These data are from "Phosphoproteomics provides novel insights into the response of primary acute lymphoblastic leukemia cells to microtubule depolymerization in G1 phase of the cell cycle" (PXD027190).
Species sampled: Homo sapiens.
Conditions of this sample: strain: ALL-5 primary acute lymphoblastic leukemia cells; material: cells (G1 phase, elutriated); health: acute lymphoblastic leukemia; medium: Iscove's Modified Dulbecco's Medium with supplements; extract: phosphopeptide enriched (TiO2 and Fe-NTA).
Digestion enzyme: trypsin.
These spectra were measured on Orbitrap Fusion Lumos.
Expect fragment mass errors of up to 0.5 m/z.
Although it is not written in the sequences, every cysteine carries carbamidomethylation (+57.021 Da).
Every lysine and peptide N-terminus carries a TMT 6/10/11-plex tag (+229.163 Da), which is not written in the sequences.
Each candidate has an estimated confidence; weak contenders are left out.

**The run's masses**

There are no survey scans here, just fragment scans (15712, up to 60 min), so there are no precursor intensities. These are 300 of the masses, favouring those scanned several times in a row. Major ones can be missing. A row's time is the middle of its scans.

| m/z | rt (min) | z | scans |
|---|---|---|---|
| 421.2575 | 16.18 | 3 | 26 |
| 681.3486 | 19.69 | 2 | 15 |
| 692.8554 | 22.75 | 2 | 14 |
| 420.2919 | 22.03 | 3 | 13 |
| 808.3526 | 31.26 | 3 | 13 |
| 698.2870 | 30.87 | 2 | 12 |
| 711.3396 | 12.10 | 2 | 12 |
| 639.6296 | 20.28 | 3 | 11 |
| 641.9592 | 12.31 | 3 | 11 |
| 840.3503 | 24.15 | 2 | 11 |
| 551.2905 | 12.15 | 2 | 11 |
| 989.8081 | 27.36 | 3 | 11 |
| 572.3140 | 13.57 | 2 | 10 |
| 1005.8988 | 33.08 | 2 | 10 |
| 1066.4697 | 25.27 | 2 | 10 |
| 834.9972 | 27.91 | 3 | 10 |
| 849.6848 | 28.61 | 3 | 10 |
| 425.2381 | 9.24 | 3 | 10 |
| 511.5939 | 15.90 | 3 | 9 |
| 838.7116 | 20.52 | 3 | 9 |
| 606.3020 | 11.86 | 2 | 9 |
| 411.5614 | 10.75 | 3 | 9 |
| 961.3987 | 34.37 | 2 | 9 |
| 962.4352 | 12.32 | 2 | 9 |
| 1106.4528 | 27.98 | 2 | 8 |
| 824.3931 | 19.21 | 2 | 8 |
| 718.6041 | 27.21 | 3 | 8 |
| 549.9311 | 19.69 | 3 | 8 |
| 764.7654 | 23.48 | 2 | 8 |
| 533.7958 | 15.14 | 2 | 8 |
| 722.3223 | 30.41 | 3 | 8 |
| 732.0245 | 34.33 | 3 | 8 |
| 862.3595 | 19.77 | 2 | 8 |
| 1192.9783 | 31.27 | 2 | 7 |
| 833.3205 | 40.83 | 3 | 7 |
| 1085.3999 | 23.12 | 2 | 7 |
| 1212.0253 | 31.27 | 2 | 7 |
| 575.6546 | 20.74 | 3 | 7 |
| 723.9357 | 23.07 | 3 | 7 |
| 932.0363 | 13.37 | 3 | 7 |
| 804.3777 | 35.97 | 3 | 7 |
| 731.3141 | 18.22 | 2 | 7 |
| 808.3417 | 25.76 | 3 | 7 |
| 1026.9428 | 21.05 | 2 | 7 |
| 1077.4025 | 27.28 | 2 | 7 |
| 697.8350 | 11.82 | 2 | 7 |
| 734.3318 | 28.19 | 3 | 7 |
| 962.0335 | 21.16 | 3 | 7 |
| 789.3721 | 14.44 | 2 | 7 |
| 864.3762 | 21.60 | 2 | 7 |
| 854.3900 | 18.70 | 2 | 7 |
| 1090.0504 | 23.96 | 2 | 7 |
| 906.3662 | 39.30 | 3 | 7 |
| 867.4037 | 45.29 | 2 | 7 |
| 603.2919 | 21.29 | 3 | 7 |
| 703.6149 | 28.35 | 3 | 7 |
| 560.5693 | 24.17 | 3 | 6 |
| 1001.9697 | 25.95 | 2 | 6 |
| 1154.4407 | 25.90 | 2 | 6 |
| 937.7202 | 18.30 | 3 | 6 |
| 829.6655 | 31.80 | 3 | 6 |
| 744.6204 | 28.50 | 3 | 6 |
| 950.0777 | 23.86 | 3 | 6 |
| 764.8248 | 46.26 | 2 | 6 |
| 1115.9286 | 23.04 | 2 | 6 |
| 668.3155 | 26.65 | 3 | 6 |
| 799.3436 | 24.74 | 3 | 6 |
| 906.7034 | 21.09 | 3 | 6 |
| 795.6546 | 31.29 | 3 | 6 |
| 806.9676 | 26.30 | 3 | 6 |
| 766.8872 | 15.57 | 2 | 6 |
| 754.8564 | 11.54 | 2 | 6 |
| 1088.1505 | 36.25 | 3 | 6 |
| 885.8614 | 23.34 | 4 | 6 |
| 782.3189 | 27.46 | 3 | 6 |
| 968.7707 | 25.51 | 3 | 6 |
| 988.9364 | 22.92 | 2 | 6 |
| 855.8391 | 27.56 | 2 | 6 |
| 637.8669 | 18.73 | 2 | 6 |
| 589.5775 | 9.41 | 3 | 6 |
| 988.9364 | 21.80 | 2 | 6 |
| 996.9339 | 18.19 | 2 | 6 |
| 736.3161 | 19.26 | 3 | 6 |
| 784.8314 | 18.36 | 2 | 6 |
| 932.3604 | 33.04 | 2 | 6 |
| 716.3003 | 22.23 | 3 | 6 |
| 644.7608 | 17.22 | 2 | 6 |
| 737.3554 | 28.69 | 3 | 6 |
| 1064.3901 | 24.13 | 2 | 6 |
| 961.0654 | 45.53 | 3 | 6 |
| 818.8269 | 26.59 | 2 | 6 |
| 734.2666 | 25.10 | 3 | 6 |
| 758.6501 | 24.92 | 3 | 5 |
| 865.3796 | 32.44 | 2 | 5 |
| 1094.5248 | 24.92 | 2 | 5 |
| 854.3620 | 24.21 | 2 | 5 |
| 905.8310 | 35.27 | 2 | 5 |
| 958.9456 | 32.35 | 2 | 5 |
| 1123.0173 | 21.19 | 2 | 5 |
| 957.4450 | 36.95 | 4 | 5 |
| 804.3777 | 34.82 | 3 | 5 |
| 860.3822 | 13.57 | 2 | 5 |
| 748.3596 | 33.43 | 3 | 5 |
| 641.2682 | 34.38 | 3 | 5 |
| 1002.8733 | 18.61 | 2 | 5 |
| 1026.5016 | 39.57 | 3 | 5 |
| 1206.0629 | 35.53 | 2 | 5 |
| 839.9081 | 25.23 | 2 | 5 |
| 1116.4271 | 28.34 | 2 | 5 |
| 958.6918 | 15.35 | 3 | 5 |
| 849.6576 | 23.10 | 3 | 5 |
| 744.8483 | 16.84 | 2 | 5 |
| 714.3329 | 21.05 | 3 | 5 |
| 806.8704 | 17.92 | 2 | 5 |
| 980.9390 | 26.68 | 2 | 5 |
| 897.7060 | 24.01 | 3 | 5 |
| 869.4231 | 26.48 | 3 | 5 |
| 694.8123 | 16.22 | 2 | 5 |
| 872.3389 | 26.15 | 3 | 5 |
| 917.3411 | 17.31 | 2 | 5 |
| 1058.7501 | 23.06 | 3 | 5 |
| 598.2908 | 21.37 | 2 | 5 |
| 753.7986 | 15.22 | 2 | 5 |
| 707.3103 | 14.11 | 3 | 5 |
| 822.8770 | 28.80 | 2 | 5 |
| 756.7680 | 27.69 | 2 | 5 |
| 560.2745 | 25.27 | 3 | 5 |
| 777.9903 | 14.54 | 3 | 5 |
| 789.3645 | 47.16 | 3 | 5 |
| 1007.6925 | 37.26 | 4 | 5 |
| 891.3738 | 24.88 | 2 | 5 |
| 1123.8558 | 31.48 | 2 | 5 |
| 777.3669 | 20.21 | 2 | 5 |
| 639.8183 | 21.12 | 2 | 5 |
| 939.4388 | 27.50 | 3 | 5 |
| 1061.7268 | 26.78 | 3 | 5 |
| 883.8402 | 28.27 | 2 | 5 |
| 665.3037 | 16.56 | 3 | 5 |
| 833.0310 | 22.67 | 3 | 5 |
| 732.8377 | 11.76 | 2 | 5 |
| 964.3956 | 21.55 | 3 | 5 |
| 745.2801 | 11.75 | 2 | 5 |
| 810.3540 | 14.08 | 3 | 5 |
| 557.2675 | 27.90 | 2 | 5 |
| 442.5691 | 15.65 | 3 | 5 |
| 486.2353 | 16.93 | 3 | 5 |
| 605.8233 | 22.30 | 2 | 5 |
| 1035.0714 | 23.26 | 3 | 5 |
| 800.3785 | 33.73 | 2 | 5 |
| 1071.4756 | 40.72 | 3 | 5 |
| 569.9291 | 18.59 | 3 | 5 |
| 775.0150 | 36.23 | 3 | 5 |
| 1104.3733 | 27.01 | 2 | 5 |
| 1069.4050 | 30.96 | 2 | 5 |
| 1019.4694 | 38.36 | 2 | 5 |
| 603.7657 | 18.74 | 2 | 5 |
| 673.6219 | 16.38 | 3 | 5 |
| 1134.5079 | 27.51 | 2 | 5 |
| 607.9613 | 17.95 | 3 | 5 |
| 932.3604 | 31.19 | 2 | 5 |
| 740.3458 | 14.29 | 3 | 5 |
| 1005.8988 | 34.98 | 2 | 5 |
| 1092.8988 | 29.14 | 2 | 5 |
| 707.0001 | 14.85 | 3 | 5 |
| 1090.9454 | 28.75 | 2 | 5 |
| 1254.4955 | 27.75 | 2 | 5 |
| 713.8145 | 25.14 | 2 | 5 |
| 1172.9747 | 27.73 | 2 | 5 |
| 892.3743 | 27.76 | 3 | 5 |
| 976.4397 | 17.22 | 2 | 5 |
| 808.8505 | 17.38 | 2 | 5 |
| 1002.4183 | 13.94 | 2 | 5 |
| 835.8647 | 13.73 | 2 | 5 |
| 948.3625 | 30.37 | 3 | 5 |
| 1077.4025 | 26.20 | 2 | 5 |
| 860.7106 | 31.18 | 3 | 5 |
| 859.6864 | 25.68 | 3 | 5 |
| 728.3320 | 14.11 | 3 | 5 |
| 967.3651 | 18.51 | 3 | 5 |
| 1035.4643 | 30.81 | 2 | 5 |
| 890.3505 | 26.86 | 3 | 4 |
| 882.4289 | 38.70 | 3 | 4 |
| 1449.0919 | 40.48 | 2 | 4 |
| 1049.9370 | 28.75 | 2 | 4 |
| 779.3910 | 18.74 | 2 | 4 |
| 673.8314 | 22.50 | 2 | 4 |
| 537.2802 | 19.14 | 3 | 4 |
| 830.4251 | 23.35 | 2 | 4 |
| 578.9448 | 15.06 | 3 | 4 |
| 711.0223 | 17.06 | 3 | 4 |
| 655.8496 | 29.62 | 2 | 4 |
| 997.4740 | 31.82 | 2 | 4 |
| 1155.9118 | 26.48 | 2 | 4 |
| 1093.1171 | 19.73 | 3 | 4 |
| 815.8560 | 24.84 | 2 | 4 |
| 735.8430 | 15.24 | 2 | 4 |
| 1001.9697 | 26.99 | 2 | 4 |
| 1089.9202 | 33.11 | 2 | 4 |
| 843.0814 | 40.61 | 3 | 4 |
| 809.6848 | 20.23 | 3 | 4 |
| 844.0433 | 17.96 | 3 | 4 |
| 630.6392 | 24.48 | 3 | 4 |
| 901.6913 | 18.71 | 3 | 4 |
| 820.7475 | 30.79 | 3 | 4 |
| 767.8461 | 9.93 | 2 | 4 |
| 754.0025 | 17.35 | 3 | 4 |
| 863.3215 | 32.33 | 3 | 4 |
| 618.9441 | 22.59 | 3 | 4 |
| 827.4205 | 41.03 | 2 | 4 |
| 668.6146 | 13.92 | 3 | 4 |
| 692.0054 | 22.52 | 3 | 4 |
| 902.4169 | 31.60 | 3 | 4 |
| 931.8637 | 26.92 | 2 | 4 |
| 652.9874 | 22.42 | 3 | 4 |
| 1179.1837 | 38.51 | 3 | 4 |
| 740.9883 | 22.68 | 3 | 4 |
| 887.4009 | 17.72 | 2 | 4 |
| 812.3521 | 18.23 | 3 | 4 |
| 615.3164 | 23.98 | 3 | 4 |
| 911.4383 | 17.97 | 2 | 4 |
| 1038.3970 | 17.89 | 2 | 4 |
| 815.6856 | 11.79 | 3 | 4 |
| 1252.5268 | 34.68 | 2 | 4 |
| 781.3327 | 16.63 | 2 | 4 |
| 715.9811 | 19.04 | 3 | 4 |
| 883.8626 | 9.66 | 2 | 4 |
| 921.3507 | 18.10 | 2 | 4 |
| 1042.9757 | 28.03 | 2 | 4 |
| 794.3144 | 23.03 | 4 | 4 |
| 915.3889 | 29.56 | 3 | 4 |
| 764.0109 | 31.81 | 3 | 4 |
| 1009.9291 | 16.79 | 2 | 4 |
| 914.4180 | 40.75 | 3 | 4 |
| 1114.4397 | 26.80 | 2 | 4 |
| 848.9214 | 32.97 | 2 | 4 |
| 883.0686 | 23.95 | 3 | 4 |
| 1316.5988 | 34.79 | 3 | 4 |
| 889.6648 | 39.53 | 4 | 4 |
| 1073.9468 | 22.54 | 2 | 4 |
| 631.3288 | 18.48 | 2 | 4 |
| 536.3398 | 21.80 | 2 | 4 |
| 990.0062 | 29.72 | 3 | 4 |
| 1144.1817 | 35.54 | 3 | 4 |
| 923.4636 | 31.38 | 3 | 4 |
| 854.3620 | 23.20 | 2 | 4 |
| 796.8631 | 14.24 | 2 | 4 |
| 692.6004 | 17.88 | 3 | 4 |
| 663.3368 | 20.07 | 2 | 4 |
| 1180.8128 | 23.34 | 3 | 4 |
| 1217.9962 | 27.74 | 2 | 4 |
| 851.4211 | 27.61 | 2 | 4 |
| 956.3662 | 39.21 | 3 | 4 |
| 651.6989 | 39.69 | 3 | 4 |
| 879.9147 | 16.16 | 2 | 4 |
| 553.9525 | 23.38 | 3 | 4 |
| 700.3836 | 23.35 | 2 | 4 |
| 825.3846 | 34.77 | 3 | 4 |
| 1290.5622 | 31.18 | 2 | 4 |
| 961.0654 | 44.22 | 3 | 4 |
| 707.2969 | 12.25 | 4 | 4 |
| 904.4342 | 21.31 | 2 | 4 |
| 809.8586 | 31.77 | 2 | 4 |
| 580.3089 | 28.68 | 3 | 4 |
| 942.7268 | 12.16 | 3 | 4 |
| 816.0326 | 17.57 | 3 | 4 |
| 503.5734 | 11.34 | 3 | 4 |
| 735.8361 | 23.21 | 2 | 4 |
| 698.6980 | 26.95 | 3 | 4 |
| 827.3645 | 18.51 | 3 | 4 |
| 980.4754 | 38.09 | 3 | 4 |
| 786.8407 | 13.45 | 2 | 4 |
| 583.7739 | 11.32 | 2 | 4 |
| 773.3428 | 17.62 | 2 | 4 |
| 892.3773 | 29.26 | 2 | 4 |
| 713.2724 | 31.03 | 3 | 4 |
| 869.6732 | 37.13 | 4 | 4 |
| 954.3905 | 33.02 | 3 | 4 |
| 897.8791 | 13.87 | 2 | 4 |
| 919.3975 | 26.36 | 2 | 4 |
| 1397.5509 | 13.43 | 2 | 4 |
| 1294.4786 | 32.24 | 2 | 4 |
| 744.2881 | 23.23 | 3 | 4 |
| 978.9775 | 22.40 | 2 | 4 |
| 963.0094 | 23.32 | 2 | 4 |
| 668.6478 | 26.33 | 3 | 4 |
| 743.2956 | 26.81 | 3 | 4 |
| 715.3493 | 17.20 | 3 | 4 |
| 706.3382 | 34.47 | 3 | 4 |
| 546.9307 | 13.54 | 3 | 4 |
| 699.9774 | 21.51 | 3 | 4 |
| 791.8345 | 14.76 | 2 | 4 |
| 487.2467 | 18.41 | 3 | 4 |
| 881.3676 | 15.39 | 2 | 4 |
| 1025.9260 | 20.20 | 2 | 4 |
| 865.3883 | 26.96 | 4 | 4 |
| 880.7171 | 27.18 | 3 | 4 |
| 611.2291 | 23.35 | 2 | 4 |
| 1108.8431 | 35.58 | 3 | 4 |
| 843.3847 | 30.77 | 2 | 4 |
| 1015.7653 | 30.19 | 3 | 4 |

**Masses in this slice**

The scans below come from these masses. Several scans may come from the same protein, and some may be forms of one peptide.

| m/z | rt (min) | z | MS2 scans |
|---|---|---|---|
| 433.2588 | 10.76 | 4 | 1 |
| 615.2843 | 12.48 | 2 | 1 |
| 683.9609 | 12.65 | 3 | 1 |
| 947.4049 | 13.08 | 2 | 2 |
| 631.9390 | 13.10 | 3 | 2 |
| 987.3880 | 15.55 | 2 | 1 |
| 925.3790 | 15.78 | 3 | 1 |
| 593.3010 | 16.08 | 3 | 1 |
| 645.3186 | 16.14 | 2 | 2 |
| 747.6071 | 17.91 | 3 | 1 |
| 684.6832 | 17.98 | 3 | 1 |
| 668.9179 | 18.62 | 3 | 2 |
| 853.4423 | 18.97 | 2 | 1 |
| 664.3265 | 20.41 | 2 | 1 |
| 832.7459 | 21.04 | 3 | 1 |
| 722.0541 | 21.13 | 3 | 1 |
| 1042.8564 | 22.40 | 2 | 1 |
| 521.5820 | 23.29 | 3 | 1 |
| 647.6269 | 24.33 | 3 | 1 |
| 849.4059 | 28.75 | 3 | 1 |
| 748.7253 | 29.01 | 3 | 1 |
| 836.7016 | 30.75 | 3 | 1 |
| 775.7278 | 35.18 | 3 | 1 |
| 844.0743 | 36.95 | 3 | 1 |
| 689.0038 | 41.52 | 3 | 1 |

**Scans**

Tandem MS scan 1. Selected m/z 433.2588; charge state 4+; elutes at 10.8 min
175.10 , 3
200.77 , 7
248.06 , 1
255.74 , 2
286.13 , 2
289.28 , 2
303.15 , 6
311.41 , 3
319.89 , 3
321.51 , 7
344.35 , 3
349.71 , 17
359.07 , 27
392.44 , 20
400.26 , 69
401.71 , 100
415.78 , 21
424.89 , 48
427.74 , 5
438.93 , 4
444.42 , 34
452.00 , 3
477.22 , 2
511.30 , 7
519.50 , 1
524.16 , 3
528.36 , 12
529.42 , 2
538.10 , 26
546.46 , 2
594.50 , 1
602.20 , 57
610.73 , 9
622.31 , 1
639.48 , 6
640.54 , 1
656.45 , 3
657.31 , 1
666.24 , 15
Top hit: RRPPQPIQQPQR
Confidence: 99%
From: Disintegrin and metalloproteinase domain-containing protein 10 (ADAM10, O14672)
Labelled peaks: y1 at 175.10; y3²⁺ at 200.77; y2 at 303.15; b7³⁺ at 359.07; y3 at 400.26; b8³⁺ at 401.71; b9³⁺ at 444.42; y4-NH3 at 511.30; y4 at 528.36; y4 iso1 at 529.42; b7²⁺ at 538.10; b8²⁺ at 602.20; b3 at 639.48; b3 iso1 at 640.54; y5 at 656.45; y5 iso1 at 657.31; b9²⁺ at 666.24

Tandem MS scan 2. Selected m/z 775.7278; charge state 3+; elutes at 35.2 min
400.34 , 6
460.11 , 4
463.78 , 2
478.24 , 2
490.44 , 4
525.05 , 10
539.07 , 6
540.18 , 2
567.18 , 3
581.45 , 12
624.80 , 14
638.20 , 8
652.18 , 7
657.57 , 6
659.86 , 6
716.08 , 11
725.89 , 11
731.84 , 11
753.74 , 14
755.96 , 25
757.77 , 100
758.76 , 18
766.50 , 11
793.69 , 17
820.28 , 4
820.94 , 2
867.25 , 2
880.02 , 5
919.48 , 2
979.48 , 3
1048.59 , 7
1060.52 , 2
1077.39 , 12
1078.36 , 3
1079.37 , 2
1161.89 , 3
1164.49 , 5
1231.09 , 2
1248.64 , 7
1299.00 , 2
Top hit: QALDYVELSPLTQAS(+79.97)PQR
Confidence: 99%
From: TRIO and F-actin-binding protein (TRIOBP, Q9H2D6)
Labelled peaks: y3 at 400.34; y9-H3PO4²⁺ at 490.44; b7²⁺ at 525.05; y4 at 567.18; b8²⁺ at 581.45; b9²⁺ at 624.80; y5 at 638.20; b4 at 657.57; y13²⁺ at 753.74; y6 at 766.50; b5 at 820.28; y7 at 867.25; b14²⁺ at 880.02; b6 at 919.48; y9-H3PO4 at 979.48; b7 at 1048.59; y9 at 1077.39; y9 iso1 at 1078.36; y10 at 1164.49; b9 at 1248.64

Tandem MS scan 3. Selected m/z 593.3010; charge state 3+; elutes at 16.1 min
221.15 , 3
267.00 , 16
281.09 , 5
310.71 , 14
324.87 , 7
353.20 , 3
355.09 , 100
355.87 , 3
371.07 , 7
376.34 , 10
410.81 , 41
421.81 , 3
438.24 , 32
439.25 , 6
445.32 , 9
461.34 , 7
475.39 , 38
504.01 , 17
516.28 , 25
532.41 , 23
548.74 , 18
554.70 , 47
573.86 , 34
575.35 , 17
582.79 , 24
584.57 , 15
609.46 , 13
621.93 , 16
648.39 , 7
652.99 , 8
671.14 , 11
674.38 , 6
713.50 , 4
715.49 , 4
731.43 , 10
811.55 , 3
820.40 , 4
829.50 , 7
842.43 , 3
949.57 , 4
Top hit: AHPLGDEGGTAS(+79.97)K
Confidence: 95%
From: UPF0488 protein C8orf33 (C8orf33, Q9H7E9)
Labelled peaks: b4²⁺ at 324.87; b5²⁺ at 353.20; y1 at 376.34; b6²⁺ at 410.81; b2 at 438.24; b2 iso1 at 439.25; y2-H3PO4 at 445.32; b7²⁺ at 475.39; b8²⁺ at 504.01; y3-H3PO4 at 516.28; b9²⁺ at 532.41; b10²⁺ at 582.79; b11-H2O²⁺ at 609.46; y11-H3PO4²⁺ at 621.93; b4 at 648.39; b12-H3PO4²⁺ at 652.99; y11²⁺ at 671.14; y5-H3PO4 at 674.38; y4 at 715.49; y6-H3PO4 at 731.43; b6 at 820.40; y6 at 829.50; b7 at 949.57

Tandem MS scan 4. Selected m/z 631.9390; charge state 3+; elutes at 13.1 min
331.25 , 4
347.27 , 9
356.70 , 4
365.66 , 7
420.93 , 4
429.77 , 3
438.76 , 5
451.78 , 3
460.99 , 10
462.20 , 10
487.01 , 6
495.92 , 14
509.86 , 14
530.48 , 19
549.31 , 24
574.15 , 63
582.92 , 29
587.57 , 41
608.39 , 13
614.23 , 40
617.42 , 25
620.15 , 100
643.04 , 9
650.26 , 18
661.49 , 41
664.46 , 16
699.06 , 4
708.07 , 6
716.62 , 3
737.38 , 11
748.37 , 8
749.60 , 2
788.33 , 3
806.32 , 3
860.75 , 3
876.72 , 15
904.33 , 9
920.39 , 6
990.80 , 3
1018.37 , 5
Top hit: SSGISSQNS(+79.97)STSDGDR
Confidence: 85%
Close rivals: SSGISSQNSS(+79.97)TSDGDR, probability 10%
These differ only in where the modification sits.
From: CDKN2A-interacting protein (CDKN2AIP, Q9NXV6)
Labelled peaks for the leading candidate: y3 at 347.27; y9-H3PO4²⁺ or b3 at 460.99; y4 at 462.20; b8-H2O²⁺ at 487.01; b8²⁺ at 495.92; y9²⁺ at 509.86; b9-H3PO4²⁺ at 530.48; y5 at 549.31; y11-H2O²⁺ at 608.39; y11²⁺ at 617.42; y6 at 650.26; b5 at 661.49; b11-H2O²⁺ at 664.46; y7 at 737.38; b6 at 748.37; y8-H3PO4 at 806.32; b7 at 876.72; y8 at 904.33; y9-H3PO4 at 920.39; y9 at 1018.37

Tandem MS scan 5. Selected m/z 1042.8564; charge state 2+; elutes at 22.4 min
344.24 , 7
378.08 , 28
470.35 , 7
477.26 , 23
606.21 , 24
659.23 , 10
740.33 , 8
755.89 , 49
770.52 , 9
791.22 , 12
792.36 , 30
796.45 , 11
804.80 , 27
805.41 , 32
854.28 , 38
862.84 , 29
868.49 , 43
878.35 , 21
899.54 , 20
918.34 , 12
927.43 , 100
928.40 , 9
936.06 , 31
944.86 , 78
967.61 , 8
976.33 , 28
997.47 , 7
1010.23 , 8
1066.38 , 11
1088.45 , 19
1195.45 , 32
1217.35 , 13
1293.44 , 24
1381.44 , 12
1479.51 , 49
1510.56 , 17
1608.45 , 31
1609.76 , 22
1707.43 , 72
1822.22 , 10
Top hit: GGGS(+79.97)GGGEES(+79.97)EGEEVDED
Confidence: 99%
From: Transcriptional regulator protein Pur-beta (PURB, Q96QR8)
Labelled peaks: b2 at 344.24; y3 at 378.08; b4-H3PO4 at 470.35; y4 at 477.26; y5 at 606.21; b13²⁺ at 740.33; b8-H3PO4 at 770.52; y7 at 792.36; b8 at 868.49; b9-H3PO4 at 899.54; b9 at 997.47; b10-H3PO4 at 1066.38; y9 at 1088.45; b11-H3PO4 at 1195.45; y10 at 1217.35; b11 at 1293.44; b13-H3PO4 at 1381.44; b13 at 1479.51; b14-H3PO4 at 1510.56; b14 at 1608.45; b15-H3PO4 at 1609.76; b15 at 1707.43

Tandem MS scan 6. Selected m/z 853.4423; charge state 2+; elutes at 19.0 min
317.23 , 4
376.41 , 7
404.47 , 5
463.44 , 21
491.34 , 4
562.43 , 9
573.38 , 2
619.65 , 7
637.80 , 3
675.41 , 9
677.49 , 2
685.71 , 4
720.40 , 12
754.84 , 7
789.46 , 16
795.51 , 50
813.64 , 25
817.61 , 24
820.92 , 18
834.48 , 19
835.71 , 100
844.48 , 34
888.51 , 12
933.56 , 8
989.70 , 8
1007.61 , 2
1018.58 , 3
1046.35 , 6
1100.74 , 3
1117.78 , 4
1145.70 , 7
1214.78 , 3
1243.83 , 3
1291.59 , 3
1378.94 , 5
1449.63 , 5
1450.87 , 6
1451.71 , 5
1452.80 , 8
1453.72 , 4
Top hit: SSSQTSGS(+79.97)LVSK
Confidence: 70%
Close rivals: SSSQTS(+79.97)GSLVSK, probability 30%
These differ only in where the modification sits.
From: CDKN2A-interacting protein (CDKN2AIP, Q9NXV6)
Labelled peaks for the leading candidate: b1 at 317.23; b2 at 404.47; y2 or a3 at 463.44; b3 at 491.34; y3 at 562.43; b4 at 619.65; y4 at 675.41; b5 at 720.40; b6-H2O at 789.46; precursor-H2O²⁺ at 844.48; y7-H3PO4 at 888.51; b8-H3PO4 at 933.56; y8-H3PO4 at 989.70; y9-H3PO4 at 1117.78; b10-H3PO4 at 1145.70; b10 at 1243.83; y11-H3PO4 at 1291.59

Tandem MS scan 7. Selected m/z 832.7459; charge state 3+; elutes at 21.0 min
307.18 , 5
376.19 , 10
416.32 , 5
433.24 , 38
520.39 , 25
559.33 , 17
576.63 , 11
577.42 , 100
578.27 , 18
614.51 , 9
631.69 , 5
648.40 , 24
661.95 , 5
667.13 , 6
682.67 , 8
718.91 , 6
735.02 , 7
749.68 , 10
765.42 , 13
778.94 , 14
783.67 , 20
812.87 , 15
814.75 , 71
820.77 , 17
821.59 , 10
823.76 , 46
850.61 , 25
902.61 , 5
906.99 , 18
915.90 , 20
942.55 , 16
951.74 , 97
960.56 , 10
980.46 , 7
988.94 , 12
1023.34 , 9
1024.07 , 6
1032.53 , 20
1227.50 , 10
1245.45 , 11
Top hit: SVSS(+79.97)QSSSSVSSQVTTAGSGK
Confidence: 20%
Close rivals: SVSSQS(+79.97)SSSVSSQVTTAGSGK, probability 15%; SVSSQSS(+79.97)SSVSSQVTTAGSGK, probability 15%; SVS(+79.97)SQSSSSVSSQVTTAGSGK, probability 15%
These differ only in where the modification sits.
From: CDKN2A-interacting protein (CDKN2AIP, Q9NXV6), if the peptide is right
Labelled peaks for the leading candidate: y1 at 376.19; y2 at 433.24; y3 at 520.39; y4-H2O at 559.33; y4 at 577.42; y4 iso1 at 578.27; b10-H2O²⁺ at 614.51; y5 at 648.40; y6 at 749.68; b13-H2O²⁺ at 765.42; b14-H2O²⁺ at 814.75; b14²⁺ at 823.76; y7 at 850.61; b16-H2O²⁺ at 915.90; b17-H2O²⁺ at 951.74; b17²⁺ at 960.56; b10-H2O at 1227.50; b10 at 1245.45

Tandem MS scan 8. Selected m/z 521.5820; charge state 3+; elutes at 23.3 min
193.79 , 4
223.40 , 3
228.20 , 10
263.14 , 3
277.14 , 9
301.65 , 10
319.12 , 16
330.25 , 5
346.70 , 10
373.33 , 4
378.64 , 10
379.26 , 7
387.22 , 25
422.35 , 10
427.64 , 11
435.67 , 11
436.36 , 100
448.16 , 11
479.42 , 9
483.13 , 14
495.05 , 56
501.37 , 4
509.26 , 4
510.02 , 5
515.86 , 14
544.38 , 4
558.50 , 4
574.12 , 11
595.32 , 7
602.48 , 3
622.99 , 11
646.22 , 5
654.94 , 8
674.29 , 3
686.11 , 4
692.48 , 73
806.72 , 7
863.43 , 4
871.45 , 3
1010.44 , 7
Top hit: RS(+79.97)FGNPFEGSR
Confidence: 99%
From: Calcium/calmodulin-dependent protein kinase kinase 2 (CAMKK2, Q96RR4)
Labelled peaks: b1²⁺ at 193.79; b2-H3PO4²⁺ at 228.20; b2²⁺ at 277.14; b3-H3PO4²⁺ at 301.65; y3 at 319.12; b4-H3PO4²⁺ at 330.25; y6²⁺ at 346.70; b4²⁺ at 379.26; b5-H3PO4²⁺ at 387.22; b5-H2O²⁺ or b5-NH3²⁺ at 427.64; b6-H3PO4²⁺ at 435.67; b5²⁺ at 436.36; y4 at 448.16; b7-H3PO4²⁺ at 509.26; precursor-H2O³⁺ at 515.86; b7²⁺ at 558.50; b8-H3PO4²⁺ at 574.12; y5 at 595.32; b8²⁺ at 622.99; b10-H3PO4²⁺ at 646.22; y6-H2O at 674.29; y6 at 692.48; y8 at 863.43; b5 at 871.45; y9 at 1010.44

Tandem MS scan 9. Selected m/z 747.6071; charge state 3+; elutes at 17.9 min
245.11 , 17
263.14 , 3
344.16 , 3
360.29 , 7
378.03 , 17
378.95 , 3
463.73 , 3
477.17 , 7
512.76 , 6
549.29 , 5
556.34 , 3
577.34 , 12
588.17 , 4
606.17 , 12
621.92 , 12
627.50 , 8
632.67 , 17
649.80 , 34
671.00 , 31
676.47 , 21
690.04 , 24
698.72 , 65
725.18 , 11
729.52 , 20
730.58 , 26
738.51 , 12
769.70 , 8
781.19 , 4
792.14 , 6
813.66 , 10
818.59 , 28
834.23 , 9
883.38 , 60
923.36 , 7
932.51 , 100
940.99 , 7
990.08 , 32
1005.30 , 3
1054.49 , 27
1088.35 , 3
Against scan 5, the neutral mass is about 156.10 Da heavier. The peaks in common include that scan's y3, y4, y5, y7 and y9. Shifted by that mass, divided by the ion's charge: that scan's b13²⁺ to 818.59 (b14²⁺ here).
Top hit: RGGGS(+79.97)GGGEES(+79.97)EGEEVDED
Confidence: 99%
From: Transcriptional regulator protein Pur-beta (PURB, Q96QR8)
Labelled peaks: y2-H2O at 245.11; y2 at 263.14; y3 at 378.03; y3 iso1 at 378.95; b9-H3PO4²⁺ at 463.73; y4 at 477.17; b9²⁺ at 512.76; b10²⁺ at 577.34; y5-H2O at 588.17; y5 at 606.17; b12-H3PO4²⁺ at 676.47; b12²⁺ at 725.18; b14-H3PO4²⁺ at 769.70; b6 at 781.19; y7 at 792.14; b14²⁺ at 818.59; b16-H2O²⁺ at 923.36; b16²⁺ at 932.51; b17-H3PO4²⁺ at 940.99; b17²⁺ at 990.08; b18-H3PO4²⁺ at 1005.30; b18²⁺ at 1054.49; y9 at 1088.35

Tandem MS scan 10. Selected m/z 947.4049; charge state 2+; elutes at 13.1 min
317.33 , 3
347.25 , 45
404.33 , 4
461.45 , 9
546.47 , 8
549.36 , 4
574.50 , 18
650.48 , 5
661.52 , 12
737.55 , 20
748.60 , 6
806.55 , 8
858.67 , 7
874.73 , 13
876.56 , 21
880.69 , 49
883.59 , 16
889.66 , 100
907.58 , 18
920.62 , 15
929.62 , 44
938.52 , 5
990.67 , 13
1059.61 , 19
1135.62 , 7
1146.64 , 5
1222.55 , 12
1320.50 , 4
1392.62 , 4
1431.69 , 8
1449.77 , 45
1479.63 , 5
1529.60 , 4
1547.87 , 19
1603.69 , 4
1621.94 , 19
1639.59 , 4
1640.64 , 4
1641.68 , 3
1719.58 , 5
Same neutral mass as scan 4, in a different charge state and at about the same time. Recurring here: scan 4's b5, b6, b7, y3, y5, y6 and y7.
Top hit: SSGISSQNS(+79.97)STSDGDR
Confidence: 90%
Close rivals: SSGISSQNSS(+79.97)TSDGDR, probability 5%
These differ only in where the modification sits.
From: CDKN2A-interacting protein (CDKN2AIP, Q9NXV6)
Labelled peaks for the leading candidate: b1 at 317.33; y3 at 347.25; b2 at 404.33; b3 at 461.45; a4 at 546.47; y5 at 549.36; b4 at 574.50; y6 at 650.48; b5 at 661.52; y7 at 737.55; b6 at 748.60; y8-H3PO4 at 806.55; b7-H2O at 858.67; b7 at 876.56; y9-H3PO4 at 920.62; precursor-H2O²⁺ at 938.52; b8 at 990.67; b9-H3PO4 at 1059.61; y11-H3PO4 at 1135.62; y12-H3PO4 at 1222.55; y12 at 1320.50; y14-H3PO4 at 1392.62; b13-H3PO4 at 1449.77; y15-H3PO4 at 1479.63; b13-H2O at 1529.60; b13 at 1547.87; b15-H3PO4 at 1621.94

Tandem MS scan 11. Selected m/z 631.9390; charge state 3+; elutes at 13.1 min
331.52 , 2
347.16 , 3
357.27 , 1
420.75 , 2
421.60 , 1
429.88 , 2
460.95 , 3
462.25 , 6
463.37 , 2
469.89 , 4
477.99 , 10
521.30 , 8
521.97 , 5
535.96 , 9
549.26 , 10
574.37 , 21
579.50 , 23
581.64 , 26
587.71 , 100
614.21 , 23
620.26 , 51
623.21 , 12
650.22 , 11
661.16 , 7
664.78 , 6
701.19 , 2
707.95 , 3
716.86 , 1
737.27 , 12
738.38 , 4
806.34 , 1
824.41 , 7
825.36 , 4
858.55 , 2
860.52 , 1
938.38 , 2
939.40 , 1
Same precursor as scan 4 and at about the same time. A modification may sit on another residue here, which would move the fragments between the two sites. Recurring here: scan 4's y3, y4, y5, y6 and y7.
Top hit: SSGISS(+79.97)QNSSTSDGDR
Confidence: 70%
Close rivals: SSGIS(+79.97)SQNSSTSDGDR, probability 20%
These differ only in where the modification sits.
From: CDKN2A-interacting protein (CDKN2AIP, Q9NXV6)
Labelled peaks for the leading candidate: y3 at 347.16; y4 at 462.25; y4 iso1 at 463.37; y9²⁺ at 469.89; b8²⁺ at 535.96; y5 at 549.26; b4 at 574.37; b9²⁺ at 579.50; b10-H2O²⁺ or b10-NH3²⁺ at 614.21; b10²⁺ at 623.21; y6 at 650.22; b12-H2O²⁺ at 707.95; y7 at 737.27; y7 iso1 at 738.38; y8 at 824.41; y8 iso1 at 825.36

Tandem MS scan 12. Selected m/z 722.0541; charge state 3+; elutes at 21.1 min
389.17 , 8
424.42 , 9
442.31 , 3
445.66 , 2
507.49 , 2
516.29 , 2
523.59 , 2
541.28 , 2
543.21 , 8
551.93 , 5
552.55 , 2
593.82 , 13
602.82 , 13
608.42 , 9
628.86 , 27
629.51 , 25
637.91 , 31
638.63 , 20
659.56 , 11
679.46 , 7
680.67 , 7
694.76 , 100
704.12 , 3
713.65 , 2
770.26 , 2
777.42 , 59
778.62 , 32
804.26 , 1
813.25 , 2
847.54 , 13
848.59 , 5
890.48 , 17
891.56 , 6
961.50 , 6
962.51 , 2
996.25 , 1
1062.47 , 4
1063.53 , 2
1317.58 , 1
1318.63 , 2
Top hit: VHAAPAAPSATALPAS(+79.97)PVAR
Confidence: 99%
From: SH2 domain-containing protein 3C (SH2D3C, Q8N5H7)
Labelled peaks: b7²⁺ at 424.42; y4 at 442.31; b10-H2O²⁺ or b10-NH3²⁺ at 543.21; b10²⁺ at 551.93; b11-H2O²⁺ or b11-NH3²⁺ at 593.82; b11²⁺ at 602.82; b4 at 608.42; b12-H2O²⁺ at 628.86; b12²⁺ at 637.91; y13²⁺ at 659.56; y7-H3PO4 at 679.46; b13²⁺ or y14²⁺ at 694.76; y7 at 777.42; b16-H3PO4²⁺ at 813.25; b7 at 847.54; b7 iso1 at 848.59; y8 at 890.48; y8 iso1 at 891.56; y9 at 961.50; y9 iso1 at 962.51; y10 at 1062.47; y10 iso1 at 1063.53

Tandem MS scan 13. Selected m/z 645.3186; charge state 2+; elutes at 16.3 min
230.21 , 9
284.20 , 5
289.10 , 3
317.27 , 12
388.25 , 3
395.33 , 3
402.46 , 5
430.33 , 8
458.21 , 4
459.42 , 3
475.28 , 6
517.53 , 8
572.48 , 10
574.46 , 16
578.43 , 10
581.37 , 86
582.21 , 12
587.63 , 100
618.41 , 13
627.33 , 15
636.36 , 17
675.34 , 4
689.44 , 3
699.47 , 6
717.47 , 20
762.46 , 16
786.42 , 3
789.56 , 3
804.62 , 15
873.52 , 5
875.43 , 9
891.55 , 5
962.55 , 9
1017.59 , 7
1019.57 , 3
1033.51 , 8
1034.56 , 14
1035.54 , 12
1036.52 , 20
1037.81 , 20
Top hit: SISTVSSGS(+79.97)R
Confidence: 85%
Close rivals: SISTVSS(+79.97)GSR, probability 15%
These differ only in where the modification sits.
From: Protein sprouty homolog 2 (SPRY2, O43597)
Labelled peaks for the leading candidate: b1 at 317.27; y4-H3PO4 at 388.25; a2 at 402.46; b2 at 430.33; y5-H3PO4 at 475.28; b3 at 517.53; y6-H3PO4 at 574.46; b4 at 618.41; precursor-H2O²⁺ at 636.36; y7-H3PO4 at 675.34; a5 at 689.44; b5-H2O at 699.47; b5 at 717.47; y8-H3PO4 at 762.46; b6-H2O at 786.42; b6 at 804.62; b7-H2O at 873.52; y9-H3PO4 at 875.43; b7 at 891.55; b9-H3PO4 at 1017.59

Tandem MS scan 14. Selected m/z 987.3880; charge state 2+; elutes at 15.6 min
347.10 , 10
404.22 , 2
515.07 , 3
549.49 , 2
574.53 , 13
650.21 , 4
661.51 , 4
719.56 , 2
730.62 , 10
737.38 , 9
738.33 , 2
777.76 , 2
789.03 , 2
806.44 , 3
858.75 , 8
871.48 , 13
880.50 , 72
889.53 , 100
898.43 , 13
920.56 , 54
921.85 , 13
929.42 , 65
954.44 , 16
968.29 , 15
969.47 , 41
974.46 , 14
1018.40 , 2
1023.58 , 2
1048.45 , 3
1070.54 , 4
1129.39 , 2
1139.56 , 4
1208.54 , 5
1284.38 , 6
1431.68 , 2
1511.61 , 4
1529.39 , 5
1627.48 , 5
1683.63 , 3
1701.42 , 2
Against scan 10, the neutral mass is about 79.97 Da heavier. Recurring here: that scan's b4, b5, y3, y5, y6 and y7. Moved by the same mass: scan 10's b8 to 1070.54, b13 to 1627.48.
Top hit: SSGISS(+79.97)QNS(+79.97)STSDGDR
Confidence: 80%
Close rivals: SSGIS(+79.97)SQNS(+79.97)STSDGDR, probability 10%; SSGISS(+79.97)QNSS(+79.97)TSDGDR, probability 5%
These differ only in where the modification sits.
From: CDKN2A-interacting protein (CDKN2AIP, Q9NXV6)
Labelled peaks for the leading candidate: y3 at 347.10; y5 at 549.49; b4 at 574.53; y6 at 650.21; b5 at 661.51; b6-H3PO4 at 730.62; y7 at 737.38; y7 iso1 at 738.33; y8-H3PO4 at 806.44; b7-H3PO4 at 858.75; y9-H3PO4 at 920.56; y9 at 1018.40; y10-H3PO4 at 1048.45; b8 at 1070.54; y10-NH3 at 1129.39; b9-H3PO4 at 1139.56; b13 at 1627.48

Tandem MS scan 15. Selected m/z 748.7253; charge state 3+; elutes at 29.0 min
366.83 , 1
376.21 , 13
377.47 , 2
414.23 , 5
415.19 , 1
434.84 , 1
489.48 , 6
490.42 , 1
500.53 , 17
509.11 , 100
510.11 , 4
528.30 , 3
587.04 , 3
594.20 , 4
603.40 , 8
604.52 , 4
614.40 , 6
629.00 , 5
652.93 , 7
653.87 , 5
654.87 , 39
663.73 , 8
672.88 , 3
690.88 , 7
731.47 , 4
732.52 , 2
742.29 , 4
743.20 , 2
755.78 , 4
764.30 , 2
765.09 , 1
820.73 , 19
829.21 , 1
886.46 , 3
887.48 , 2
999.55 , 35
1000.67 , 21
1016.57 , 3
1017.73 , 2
Top hit: no reliable match

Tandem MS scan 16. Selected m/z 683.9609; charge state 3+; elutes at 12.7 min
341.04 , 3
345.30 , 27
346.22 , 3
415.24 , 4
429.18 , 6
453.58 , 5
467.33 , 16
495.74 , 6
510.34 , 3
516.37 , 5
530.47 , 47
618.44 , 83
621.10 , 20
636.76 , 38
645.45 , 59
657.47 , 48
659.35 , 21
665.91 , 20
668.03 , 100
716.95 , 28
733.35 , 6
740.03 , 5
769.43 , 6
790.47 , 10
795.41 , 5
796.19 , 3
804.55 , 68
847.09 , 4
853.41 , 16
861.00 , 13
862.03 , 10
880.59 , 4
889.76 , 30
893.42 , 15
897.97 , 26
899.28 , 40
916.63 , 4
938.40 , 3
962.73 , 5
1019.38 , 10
Top hit: GQTTCRGS(+79.97)CDSGELGR
Confidence: 65%
Close rivals: GQTT(+79.97)CRGSCDSGELGR, probability 25%; GQT(+79.97)TCRGSCDSGELGR, probability 5%
These differ only in where the modification sits.
From: Iron-responsive element-binding protein 2 (IREB2, P48200)
Labelled peaks for the leading candidate: y3 at 345.30; b2 at 415.24; b6²⁺ at 467.33; b7²⁺ at 495.74; y10-H3PO4²⁺ at 510.34; b3 at 516.37; b8-H3PO4²⁺ or y9²⁺ at 530.47; y6 at 618.44; b9²⁺ at 659.35; b10-H3PO4²⁺ at 668.03; b10²⁺ at 716.95; y7 at 733.35; b12-H3PO4²⁺ at 740.03; y14-H3PO4²⁺ at 769.43; b13-H3PO4²⁺ at 804.55; b13²⁺ at 853.41; b14-H3PO4²⁺ at 861.00; b15-H3PO4²⁺ at 889.76; y8 at 893.42; b6-NH3 at 916.63; b15²⁺ at 938.40; y10-H3PO4 at 1019.38

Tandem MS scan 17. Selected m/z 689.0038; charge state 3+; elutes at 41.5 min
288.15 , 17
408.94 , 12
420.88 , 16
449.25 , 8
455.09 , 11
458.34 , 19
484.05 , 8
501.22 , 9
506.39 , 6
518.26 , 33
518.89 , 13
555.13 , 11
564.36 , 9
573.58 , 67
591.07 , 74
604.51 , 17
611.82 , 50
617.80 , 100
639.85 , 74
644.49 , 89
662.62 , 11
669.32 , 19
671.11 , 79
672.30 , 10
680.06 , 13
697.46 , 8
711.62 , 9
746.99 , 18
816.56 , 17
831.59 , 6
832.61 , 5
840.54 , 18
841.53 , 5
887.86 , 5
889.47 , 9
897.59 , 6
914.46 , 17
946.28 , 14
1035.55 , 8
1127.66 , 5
Top hit: LLGS(+79.97)SFSS(+79.97)GPVADGIIR
Confidence: 55%
Close rivals: LLGSS(+79.97)FSS(+79.97)GPVADGIIR, probability 25%; LLGS(+79.97)SFS(+79.97)SGPVADGIIR, probability 10%; LLGSS(+79.97)FS(+79.97)SGPVADGIIR, probability 5%
These differ only in where the modification sits.
From: Protein sprouty homolog 2 (SPRY2, O43597)
Labelled peaks for the leading candidate: y2 at 288.15; y8²⁺ at 420.88; y9²⁺ at 449.25; y4 at 458.34; y10-H3PO4²⁺ at 484.05; b9-H3PO4²⁺ at 564.36; y5 at 573.58; b9-H2O²⁺ at 604.51; y6 at 644.49; b11-H3PO4²⁺ at 662.62; b5-H3PO4 at 669.32; b11²⁺ at 711.62; b12²⁺ at 746.99; b6-H3PO4 at 816.56; y8 at 840.54; y8 iso1 at 841.53; b15²⁺ at 889.47; y9 at 897.59; b6 at 914.46; b16²⁺ at 946.28; b9-H3PO4 at 1127.66

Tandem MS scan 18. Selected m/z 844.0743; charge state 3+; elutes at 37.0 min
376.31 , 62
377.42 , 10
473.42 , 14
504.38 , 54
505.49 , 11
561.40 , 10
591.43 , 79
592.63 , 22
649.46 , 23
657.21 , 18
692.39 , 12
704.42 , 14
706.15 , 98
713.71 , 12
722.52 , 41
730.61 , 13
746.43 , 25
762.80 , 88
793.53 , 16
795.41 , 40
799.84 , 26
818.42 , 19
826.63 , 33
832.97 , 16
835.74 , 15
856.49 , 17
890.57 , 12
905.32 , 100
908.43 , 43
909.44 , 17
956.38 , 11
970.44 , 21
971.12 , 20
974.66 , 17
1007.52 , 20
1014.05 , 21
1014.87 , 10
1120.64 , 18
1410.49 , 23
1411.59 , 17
Top hit: EANNCSS(+79.97)PAGILVDAMSQK
Confidence: 70%
Close rivals: EANNCS(+79.97)SPAGILVDAMSQK, probability 25%
These differ only in where the modification sits.
From: Signal transducer and activator of transcription 5A (STAT5A, P42229)
Labelled peaks for the leading candidate: y1 at 376.31; y1 iso1 at 377.42; y2 at 504.38; y2 iso1 at 505.49; y3 at 591.43; y3 iso1 at 592.63; b10²⁺ at 649.46; y4-H2O at 704.42; b11²⁺ at 706.15; b12-H3PO4²⁺ at 713.71; y4 at 722.52; b12²⁺ or b13-H3PO4²⁺ at 762.80; y5 at 793.53; b5 at 818.42; y6-H2O at 890.57; b15²⁺ or b6 at 905.32; y6 at 908.43; y6 iso1 at 909.44; b16²⁺ at 970.44; y7 at 1007.52; b17²⁺ at 1014.05; y8 at 1120.64; b11 at 1410.49; b11 iso1 at 1411.59

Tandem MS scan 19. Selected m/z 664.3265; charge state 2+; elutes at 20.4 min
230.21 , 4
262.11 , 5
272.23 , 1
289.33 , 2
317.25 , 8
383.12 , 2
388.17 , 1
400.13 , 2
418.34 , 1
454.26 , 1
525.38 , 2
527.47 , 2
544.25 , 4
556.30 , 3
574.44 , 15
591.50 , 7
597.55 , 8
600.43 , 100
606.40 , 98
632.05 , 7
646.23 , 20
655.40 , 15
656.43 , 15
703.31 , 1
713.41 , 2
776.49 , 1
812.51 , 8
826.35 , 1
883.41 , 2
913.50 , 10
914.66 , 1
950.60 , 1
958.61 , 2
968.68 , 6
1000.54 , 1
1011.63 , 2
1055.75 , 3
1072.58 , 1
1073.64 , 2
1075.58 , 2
Top hit: SPLEGVSS(+79.97)SR
Confidence: 55%
Close rivals: SPLEGVS(+79.97)SSR, probability 35%
These differ only in where the modification sits.
From: Deoxyguanosine kinase, mitochondrial (DGUOK, Q16854)
Labelled peaks for the leading candidate: y2 at 262.11; a1 at 289.33; b1 at 317.25; y4-H3PO4 at 418.34; b3 at 527.47; y6-H3PO4 at 574.44; precursor-H2O²⁺ at 655.40; b4 at 656.43; y7-H3PO4 at 703.31; b5 at 713.41; b6 at 812.51; y9-H3PO4 at 913.50; y9-H3PO4 iso1 at 914.66; b8-H3PO4 at 968.68; b9-H3PO4 at 1055.75

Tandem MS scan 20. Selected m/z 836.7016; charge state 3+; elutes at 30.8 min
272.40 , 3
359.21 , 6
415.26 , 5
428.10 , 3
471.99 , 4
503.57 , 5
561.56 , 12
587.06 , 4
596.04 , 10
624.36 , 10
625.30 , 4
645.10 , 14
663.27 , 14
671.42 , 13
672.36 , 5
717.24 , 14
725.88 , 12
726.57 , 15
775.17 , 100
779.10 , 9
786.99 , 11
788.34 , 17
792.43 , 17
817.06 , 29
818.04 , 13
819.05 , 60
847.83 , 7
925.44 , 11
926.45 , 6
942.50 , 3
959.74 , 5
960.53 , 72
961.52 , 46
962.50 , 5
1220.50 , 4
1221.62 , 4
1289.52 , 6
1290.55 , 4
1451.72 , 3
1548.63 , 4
Top hit: CICPSLPYS(+79.97)PVSS(+79.97)PQSSPR
Confidence: 95%
From: Calcium/calmodulin-dependent protein kinase kinase 2 (CAMKK2, Q96RR4)
Labelled peaks: y2 at 272.40; y3 at 359.21; y10²⁺ at 561.56; y11-H3PO4²⁺ at 596.04; y11²⁺ at 645.10; b3 at 663.27; y6 at 671.42; y6 iso1 at 672.36; y12-H2O²⁺ at 717.24; y13-H3PO4²⁺ at 725.88; y12²⁺ at 726.57; y13²⁺ at 775.17; b12-H3PO4²⁺ at 786.99; b11²⁺ at 792.43; y8 at 925.44; b6-H2O at 942.50; b6 at 960.53; b6 iso1 at 961.52; y12 at 1451.72; y13 at 1548.63

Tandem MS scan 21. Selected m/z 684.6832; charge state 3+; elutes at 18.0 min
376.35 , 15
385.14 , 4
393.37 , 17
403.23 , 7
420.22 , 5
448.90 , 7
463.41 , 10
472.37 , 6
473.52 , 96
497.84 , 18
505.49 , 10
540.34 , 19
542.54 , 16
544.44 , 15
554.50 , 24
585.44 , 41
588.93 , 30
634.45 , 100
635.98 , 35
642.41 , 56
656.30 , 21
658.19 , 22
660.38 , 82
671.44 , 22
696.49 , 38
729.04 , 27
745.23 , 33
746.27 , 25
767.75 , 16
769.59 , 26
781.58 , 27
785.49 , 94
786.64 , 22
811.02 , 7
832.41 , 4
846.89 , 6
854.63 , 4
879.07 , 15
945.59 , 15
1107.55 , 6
Top hit: RS(+79.97)SEPQLCPGSAPK
Confidence: 75%
Close rivals: RSS(+79.97)EPQLCPGSAPK, probability 25%
These differ only in where the modification sits.
From: SH2 domain-containing protein 3C (SH2D3C, Q8N5H7)
Labelled peaks for the leading candidate: y1 at 376.35; y6²⁺ at 393.37; b6-H3PO4²⁺ at 448.90; y2 or y7²⁺ at 473.52; b6²⁺ at 497.84; b7-H3PO4²⁺ at 505.49; b3-H3PO4 at 542.54; y3 at 544.44; b7²⁺ at 554.50; b8-H3PO4²⁺ at 585.44; b8²⁺ at 634.45; y10²⁺ at 642.41; b4-H3PO4 or y5-NH3 at 671.44; b4 at 769.59; b12-H2O²⁺ at 781.58; y6 at 785.49; y6 iso1 at 786.64; y7 at 945.59; b7 at 1107.55

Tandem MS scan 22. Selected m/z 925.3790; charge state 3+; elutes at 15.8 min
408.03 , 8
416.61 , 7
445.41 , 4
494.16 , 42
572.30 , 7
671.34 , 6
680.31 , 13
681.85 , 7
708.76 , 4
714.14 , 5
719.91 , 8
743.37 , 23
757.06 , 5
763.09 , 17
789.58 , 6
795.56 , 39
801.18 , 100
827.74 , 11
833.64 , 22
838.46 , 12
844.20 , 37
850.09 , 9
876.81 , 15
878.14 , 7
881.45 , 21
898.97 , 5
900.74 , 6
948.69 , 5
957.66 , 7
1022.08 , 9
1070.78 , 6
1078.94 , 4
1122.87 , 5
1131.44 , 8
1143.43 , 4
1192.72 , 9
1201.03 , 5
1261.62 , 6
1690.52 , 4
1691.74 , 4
Top hit: ADRLEGDRS(+79.97)EGSGQENENEDEE
Confidence: 60%
Close rivals: ADRLEGDRSEGS(+79.97)GQENENEDEE, probability 30%
These differ only in where the modification sits.
From: DDB1- and CUL4-associated factor 6 (DCAF6, Q58WW2)
Labelled peaks for the leading candidate: b5²⁺ at 408.03; b7²⁺ at 494.16; b17³⁺ at 714.14; b10²⁺ at 719.91; b12-H3PO4²⁺ at 743.37; b20-H3PO4³⁺ at 801.18; b20³⁺ at 833.64; b21³⁺ at 876.81; b17²⁺ at 1070.78; b18-H3PO4²⁺ at 1078.94; y20-H3PO4²⁺ at 1131.44; b19-H3PO4²⁺ at 1143.43; y11-H2O at 1261.62

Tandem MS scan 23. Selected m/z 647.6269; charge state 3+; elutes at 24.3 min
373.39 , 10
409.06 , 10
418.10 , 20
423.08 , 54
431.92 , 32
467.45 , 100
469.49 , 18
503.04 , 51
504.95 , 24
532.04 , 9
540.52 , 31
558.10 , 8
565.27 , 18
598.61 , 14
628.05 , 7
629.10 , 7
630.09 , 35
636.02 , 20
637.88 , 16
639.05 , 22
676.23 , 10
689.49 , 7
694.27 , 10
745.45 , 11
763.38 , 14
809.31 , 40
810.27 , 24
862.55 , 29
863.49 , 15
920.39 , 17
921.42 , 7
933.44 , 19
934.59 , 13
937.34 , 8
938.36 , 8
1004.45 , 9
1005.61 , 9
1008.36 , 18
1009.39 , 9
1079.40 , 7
Top hit: VM(+15.99)EGTVAAQDEFY(+79.97)R
Confidence: 99%
From: Tyrosine-protein kinase CSK (CSK, P41240)
Labelled peaks: y2 at 418.10; b6²⁺ at 431.92; b7²⁺ at 467.45; b8²⁺ at 503.04; y7²⁺ at 504.95; y8²⁺ at 540.52; y3 at 565.27; y4-H2O at 676.23; y4 at 694.27; b5-H2O at 745.45; b5 at 763.38; y5 at 809.31; y5 iso1 at 810.27; b6 at 862.55; b6 iso1 at 863.49; y6-NH3 at 920.39; y6-NH3 iso1 at 921.42; b7 at 933.44; b7 iso1 at 934.59; y6 at 937.34; b8 at 1004.45; y7 at 1008.36; y7 iso1 at 1009.39; y8 at 1079.40

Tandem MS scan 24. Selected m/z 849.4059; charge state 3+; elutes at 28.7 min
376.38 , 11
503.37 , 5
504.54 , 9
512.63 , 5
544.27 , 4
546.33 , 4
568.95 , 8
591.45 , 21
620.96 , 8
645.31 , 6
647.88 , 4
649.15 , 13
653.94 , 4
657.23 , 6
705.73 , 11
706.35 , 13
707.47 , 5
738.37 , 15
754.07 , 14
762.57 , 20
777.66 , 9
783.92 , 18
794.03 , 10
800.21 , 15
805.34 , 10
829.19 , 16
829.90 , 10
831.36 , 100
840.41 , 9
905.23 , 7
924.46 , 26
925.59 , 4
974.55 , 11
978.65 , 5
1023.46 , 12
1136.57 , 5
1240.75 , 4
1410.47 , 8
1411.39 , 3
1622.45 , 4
Top hit: EANNCSS(+79.97)PAGILVDAM(+15.99)SQK
Confidence: 85%
Close rivals: EANNCS(+79.97)SPAGILVDAM(+15.99)SQK, probability 15%
These differ only in where the modification sits.
From: Signal transducer and activator of transcription 5A (STAT5A, P42229)
Labelled peaks for the leading candidate: y1 at 376.38; y2 at 504.54; y7²⁺ at 512.63; b3 at 544.27; y8²⁺ at 568.95; y3 at 591.45; b9²⁺ at 620.96; b10²⁺ at 649.15; y10²⁺ at 653.94; b11-H3PO4²⁺ at 657.23; b11²⁺ at 705.73; y4 at 738.37; b12²⁺ at 762.57; b5-H2O at 800.21; y6 at 924.46; y6 iso1 at 925.59; b7-H3PO4 at 974.55; b16²⁺ at 978.65; y7 at 1023.46; y8 at 1136.57; b11 at 1410.47; b11 iso1 at 1411.39

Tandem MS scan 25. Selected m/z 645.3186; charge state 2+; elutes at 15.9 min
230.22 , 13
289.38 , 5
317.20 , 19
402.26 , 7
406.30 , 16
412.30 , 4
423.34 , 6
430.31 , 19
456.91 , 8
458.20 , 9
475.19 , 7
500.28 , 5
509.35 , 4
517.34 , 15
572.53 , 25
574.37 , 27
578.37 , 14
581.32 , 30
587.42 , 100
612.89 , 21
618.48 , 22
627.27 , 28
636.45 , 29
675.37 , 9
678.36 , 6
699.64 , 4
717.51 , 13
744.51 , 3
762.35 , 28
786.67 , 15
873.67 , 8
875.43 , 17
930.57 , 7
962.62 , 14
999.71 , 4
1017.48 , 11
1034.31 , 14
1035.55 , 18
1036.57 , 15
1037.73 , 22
Same precursor as scan 13 and at about the same time. A modification may sit on another residue here, which would move the fragments between the two sites. Shared peaks include scan 13's b1, b2, b3, b4 and b5.
Top hit: SISTVS(+79.97)SGSR
Confidence: 70%
Close rivals: SISTVSS(+79.97)GSR, probability 25%
These differ only in where the modification sits.
From: Protein sprouty homolog 2 (SPRY2, O43597)
Labelled peaks for the leading candidate: a1 at 289.38; b1 at 317.20; a2 at 402.26; y4 at 406.30; b2-H2O at 412.30; b2 at 430.31; y5-H3PO4 at 475.19; b3-NH3 at 500.28; b3 at 517.34; y6-H3PO4 at 574.37; b4 at 618.48; precursor-H2O²⁺ at 636.45; y7-H3PO4 at 675.37; b5 at 717.51; y8-H3PO4 at 762.35; b7-H3PO4 at 873.67; y9-H3PO4 at 875.43; b8-H3PO4 at 930.57

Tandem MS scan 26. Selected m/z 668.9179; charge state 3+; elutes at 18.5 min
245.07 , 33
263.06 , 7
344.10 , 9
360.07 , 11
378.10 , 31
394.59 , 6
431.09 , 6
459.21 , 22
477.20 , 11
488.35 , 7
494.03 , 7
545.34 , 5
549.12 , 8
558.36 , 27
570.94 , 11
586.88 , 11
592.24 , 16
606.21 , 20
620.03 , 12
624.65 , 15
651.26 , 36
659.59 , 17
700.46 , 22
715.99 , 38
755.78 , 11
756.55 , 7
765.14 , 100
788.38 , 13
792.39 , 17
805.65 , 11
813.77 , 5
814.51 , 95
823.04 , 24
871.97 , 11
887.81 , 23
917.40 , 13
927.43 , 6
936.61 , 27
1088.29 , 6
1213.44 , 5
Relative to scan 5, the neutral mass is about 79.97 Da lighter. Shared peaks include scan 5's b2, y3, y4, y5, y7 and y9. Shifted by that mass, divided by the ion's charge: that scan's b8 to 788.38, b9 to 917.40, b11 to 1213.44, b13²⁺ to 700.46.
Top hit: GGGSGGGEES(+79.97)EGEEVDED
Confidence: 99%
From: Transcriptional regulator protein Pur-beta (PURB, Q96QR8)
Labelled peaks: y2-H2O or b4²⁺ at 245.07; y2 at 263.06; b2 at 344.10; y3-H2O at 360.07; y3 at 378.10; b8²⁺ at 394.59; b9²⁺ or y4-H2O at 459.21; y4 at 477.20; b4 at 488.35; b10-H3PO4²⁺ at 494.03; b5 at 545.34; b11-H3PO4²⁺ at 558.36; b12-H3PO4²⁺ at 586.88; y5 at 606.21; b13-H3PO4²⁺ at 651.26; b13²⁺ at 700.46; b14-H3PO4²⁺ at 715.99; b14-H2O²⁺ at 755.78; b14²⁺ or b15-H3PO4²⁺ at 765.14; b8 at 788.38; y7 at 792.39; b15²⁺ at 814.51; b16-H3PO4²⁺ at 823.04; b16²⁺ at 871.97; b17-H3PO4²⁺ at 887.81; b9 at 917.40; b17-H2O²⁺ at 927.43; b17²⁺ at 936.61; y9 at 1088.29; b11 at 1213.44

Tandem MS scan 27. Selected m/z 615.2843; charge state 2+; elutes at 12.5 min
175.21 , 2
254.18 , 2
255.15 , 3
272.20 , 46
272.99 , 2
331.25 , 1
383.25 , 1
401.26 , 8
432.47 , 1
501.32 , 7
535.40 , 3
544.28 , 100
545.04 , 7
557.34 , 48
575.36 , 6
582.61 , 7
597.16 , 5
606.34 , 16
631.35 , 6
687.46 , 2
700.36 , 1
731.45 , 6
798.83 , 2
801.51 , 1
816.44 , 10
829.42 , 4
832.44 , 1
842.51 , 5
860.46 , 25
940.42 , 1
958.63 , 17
Top hit: TTS(+79.97)TEEPR
Confidence: 95%
From: Intermembrane lipid transfer protein VPS13D (VPS13D, Q5THJ4)
Labelled peaks: y1 at 175.21; y2-H2O at 254.18; y2-NH3 at 255.15; y2 at 272.20; b1 at 331.25; y3 at 401.26; b3-H3PO4 at 501.32; precursor-H2O²⁺ at 606.34; y5 at 631.35; b5-H3PO4 at 731.45; y7-H3PO4 at 801.51; b5 at 829.42; b6-H3PO4 at 860.46; b6-H2O at 940.42; b6 at 958.63

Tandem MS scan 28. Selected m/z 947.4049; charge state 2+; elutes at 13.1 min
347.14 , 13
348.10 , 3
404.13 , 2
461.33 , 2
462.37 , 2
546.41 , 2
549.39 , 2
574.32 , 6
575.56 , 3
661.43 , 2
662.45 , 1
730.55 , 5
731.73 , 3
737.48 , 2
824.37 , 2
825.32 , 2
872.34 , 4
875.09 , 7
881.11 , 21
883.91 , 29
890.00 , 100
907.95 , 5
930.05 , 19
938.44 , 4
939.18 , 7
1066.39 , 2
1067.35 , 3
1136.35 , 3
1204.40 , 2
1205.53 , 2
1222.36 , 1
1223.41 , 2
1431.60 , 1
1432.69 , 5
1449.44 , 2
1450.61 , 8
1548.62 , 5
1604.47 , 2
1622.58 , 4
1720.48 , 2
Same precursor as scan 10 and at about the same time. A modification may sit on another residue here, which would move the fragments between the two sites. The peaks in common include scan 10's b3, b4, b5 and y3.
Top hit: SSGISS(+79.97)QNSSTSDGDR
Confidence: 85%
Close rivals: SSGIS(+79.97)SQNSSTSDGDR, probability 10%
These differ only in where the modification sits.
From: CDKN2A-interacting protein (CDKN2AIP, Q9NXV6)
Labelled peaks for the leading candidate: y3 at 347.14; b3 at 461.33; a4 at 546.41; b4 at 574.32; b5 at 661.43; b5 iso1 at 662.45; b6-H3PO4 at 730.55; b6-H3PO4 iso1 at 731.73; y8 at 824.37; y10 at 1066.39; b12 at 1432.69

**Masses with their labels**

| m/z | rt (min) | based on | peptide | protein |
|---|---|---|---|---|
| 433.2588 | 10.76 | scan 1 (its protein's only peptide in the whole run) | RRPPQPIQQPQR | ADAM10 (rests on one peptide) |
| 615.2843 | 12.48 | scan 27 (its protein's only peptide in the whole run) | TTS(+79.97)TEEPR | VPS13D (rests on one peptide) |
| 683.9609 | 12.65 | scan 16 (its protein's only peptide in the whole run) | GQTTCRGS(+79.97)CDSGELGR (site uncertain) | IREB2 (rests on one peptide) |
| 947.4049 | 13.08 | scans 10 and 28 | SSGISSQNS(+79.97)STSDGDR (site uncertain) | CDKN2AIP |
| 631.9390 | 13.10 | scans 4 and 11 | SSGISSQNS(+79.97)STSDGDR (site uncertain) | CDKN2AIP |
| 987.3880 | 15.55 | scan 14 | SSGISS(+79.97)QNS(+79.97)STSDGDR (site uncertain) | CDKN2AIP |
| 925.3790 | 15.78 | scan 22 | ADRLEGDRS(+79.97)EGSGQENENEDEE (site uncertain) | DCAF6 |
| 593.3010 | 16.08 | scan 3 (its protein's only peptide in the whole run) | AHPLGDEGGTAS(+79.97)K | C8orf33 (rests on one peptide) |
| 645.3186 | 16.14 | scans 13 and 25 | SISTVSSGS(+79.97)R (site uncertain) | SPRY2 |
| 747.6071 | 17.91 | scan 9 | RGGGS(+79.97)GGGEES(+79.97)EGEEVDED | PURB |
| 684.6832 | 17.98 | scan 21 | RS(+79.97)SEPQLCPGSAPK (site uncertain) | SH2D3C |
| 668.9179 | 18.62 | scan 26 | GGGSGGGEES(+79.97)EGEEVDED | PURB |
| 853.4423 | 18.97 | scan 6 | SSSQTSGS(+79.97)LVSK (site uncertain) | CDKN2AIP |
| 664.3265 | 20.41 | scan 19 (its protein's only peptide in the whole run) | SPLEGVSS(+79.97)SR (site uncertain) | DGUOK (rests on one peptide) |
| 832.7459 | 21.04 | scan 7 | SVSS(+79.97)QSSSSVSSQVTTAGSGK (only a guess) | CDKN2AIP, if the peptide is right |
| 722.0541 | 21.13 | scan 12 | VHAAPAAPSATALPAS(+79.97)PVAR | SH2D3C |
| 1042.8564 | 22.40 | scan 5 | GGGS(+79.97)GGGEES(+79.97)EGEEVDED | PURB |
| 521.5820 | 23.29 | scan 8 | RS(+79.97)FGNPFEGSR | CAMKK2 |
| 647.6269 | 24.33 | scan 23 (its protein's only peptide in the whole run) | VM(+15.99)EGTVAAQDEFY(+79.97)R | CSK (rests on one peptide) |
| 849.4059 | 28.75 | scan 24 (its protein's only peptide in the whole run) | EANNCSS(+79.97)PAGILVDAM(+15.99)SQK (site uncertain) | STAT5A (rests on one peptide) |
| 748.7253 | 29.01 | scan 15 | unlabelled | - |
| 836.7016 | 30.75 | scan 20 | CICPSLPYS(+79.97)PVSS(+79.97)PQSSPR | CAMKK2 |
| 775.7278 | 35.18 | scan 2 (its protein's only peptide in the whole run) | QALDYVELSPLTQAS(+79.97)PQR | TRIOBP (rests on one peptide) |
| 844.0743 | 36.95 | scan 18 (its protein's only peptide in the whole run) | EANNCSS(+79.97)PAGILVDAMSQK (site uncertain) | STAT5A (rests on one peptide) |
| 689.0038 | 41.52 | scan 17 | LLGS(+79.97)SFSS(+79.97)GPVADGIIR (site uncertain) | SPRY2 |

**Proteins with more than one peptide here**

- Scans 4, 6, 10, 11, 14 and 28: 2 peptides of CDKN2A-interacting protein (CDKN2AIP, Q9NXV6). These scans cover residues 193-208 and 375-386 of its 580 residues. Scan 7 may belong here too.
- Scans 5, 9 and 26: 2 peptides of Transcriptional regulator protein Pur-beta (PURB, Q96QR8). These scans cover residues 294-312 of its 312 residues.
- Scans 8 and 20: 2 peptides of Calcium/calmodulin-dependent protein kinase kinase 2 (CAMKK2, Q96RR4). These scans cover residues 121-139 and 494-504 of its 588 residues.
- Scans 12 and 21: 2 peptides of SH2 domain-containing protein 3C (SH2D3C, Q8N5H7). These scans cover residues 425-458 of its 860 residues.
- Scans 13, 17 and 25: 2 peptides of Protein sprouty homolog 2 (SPRY2, O43597). These scans cover residues 110-119 and 135-151 of its 315 residues.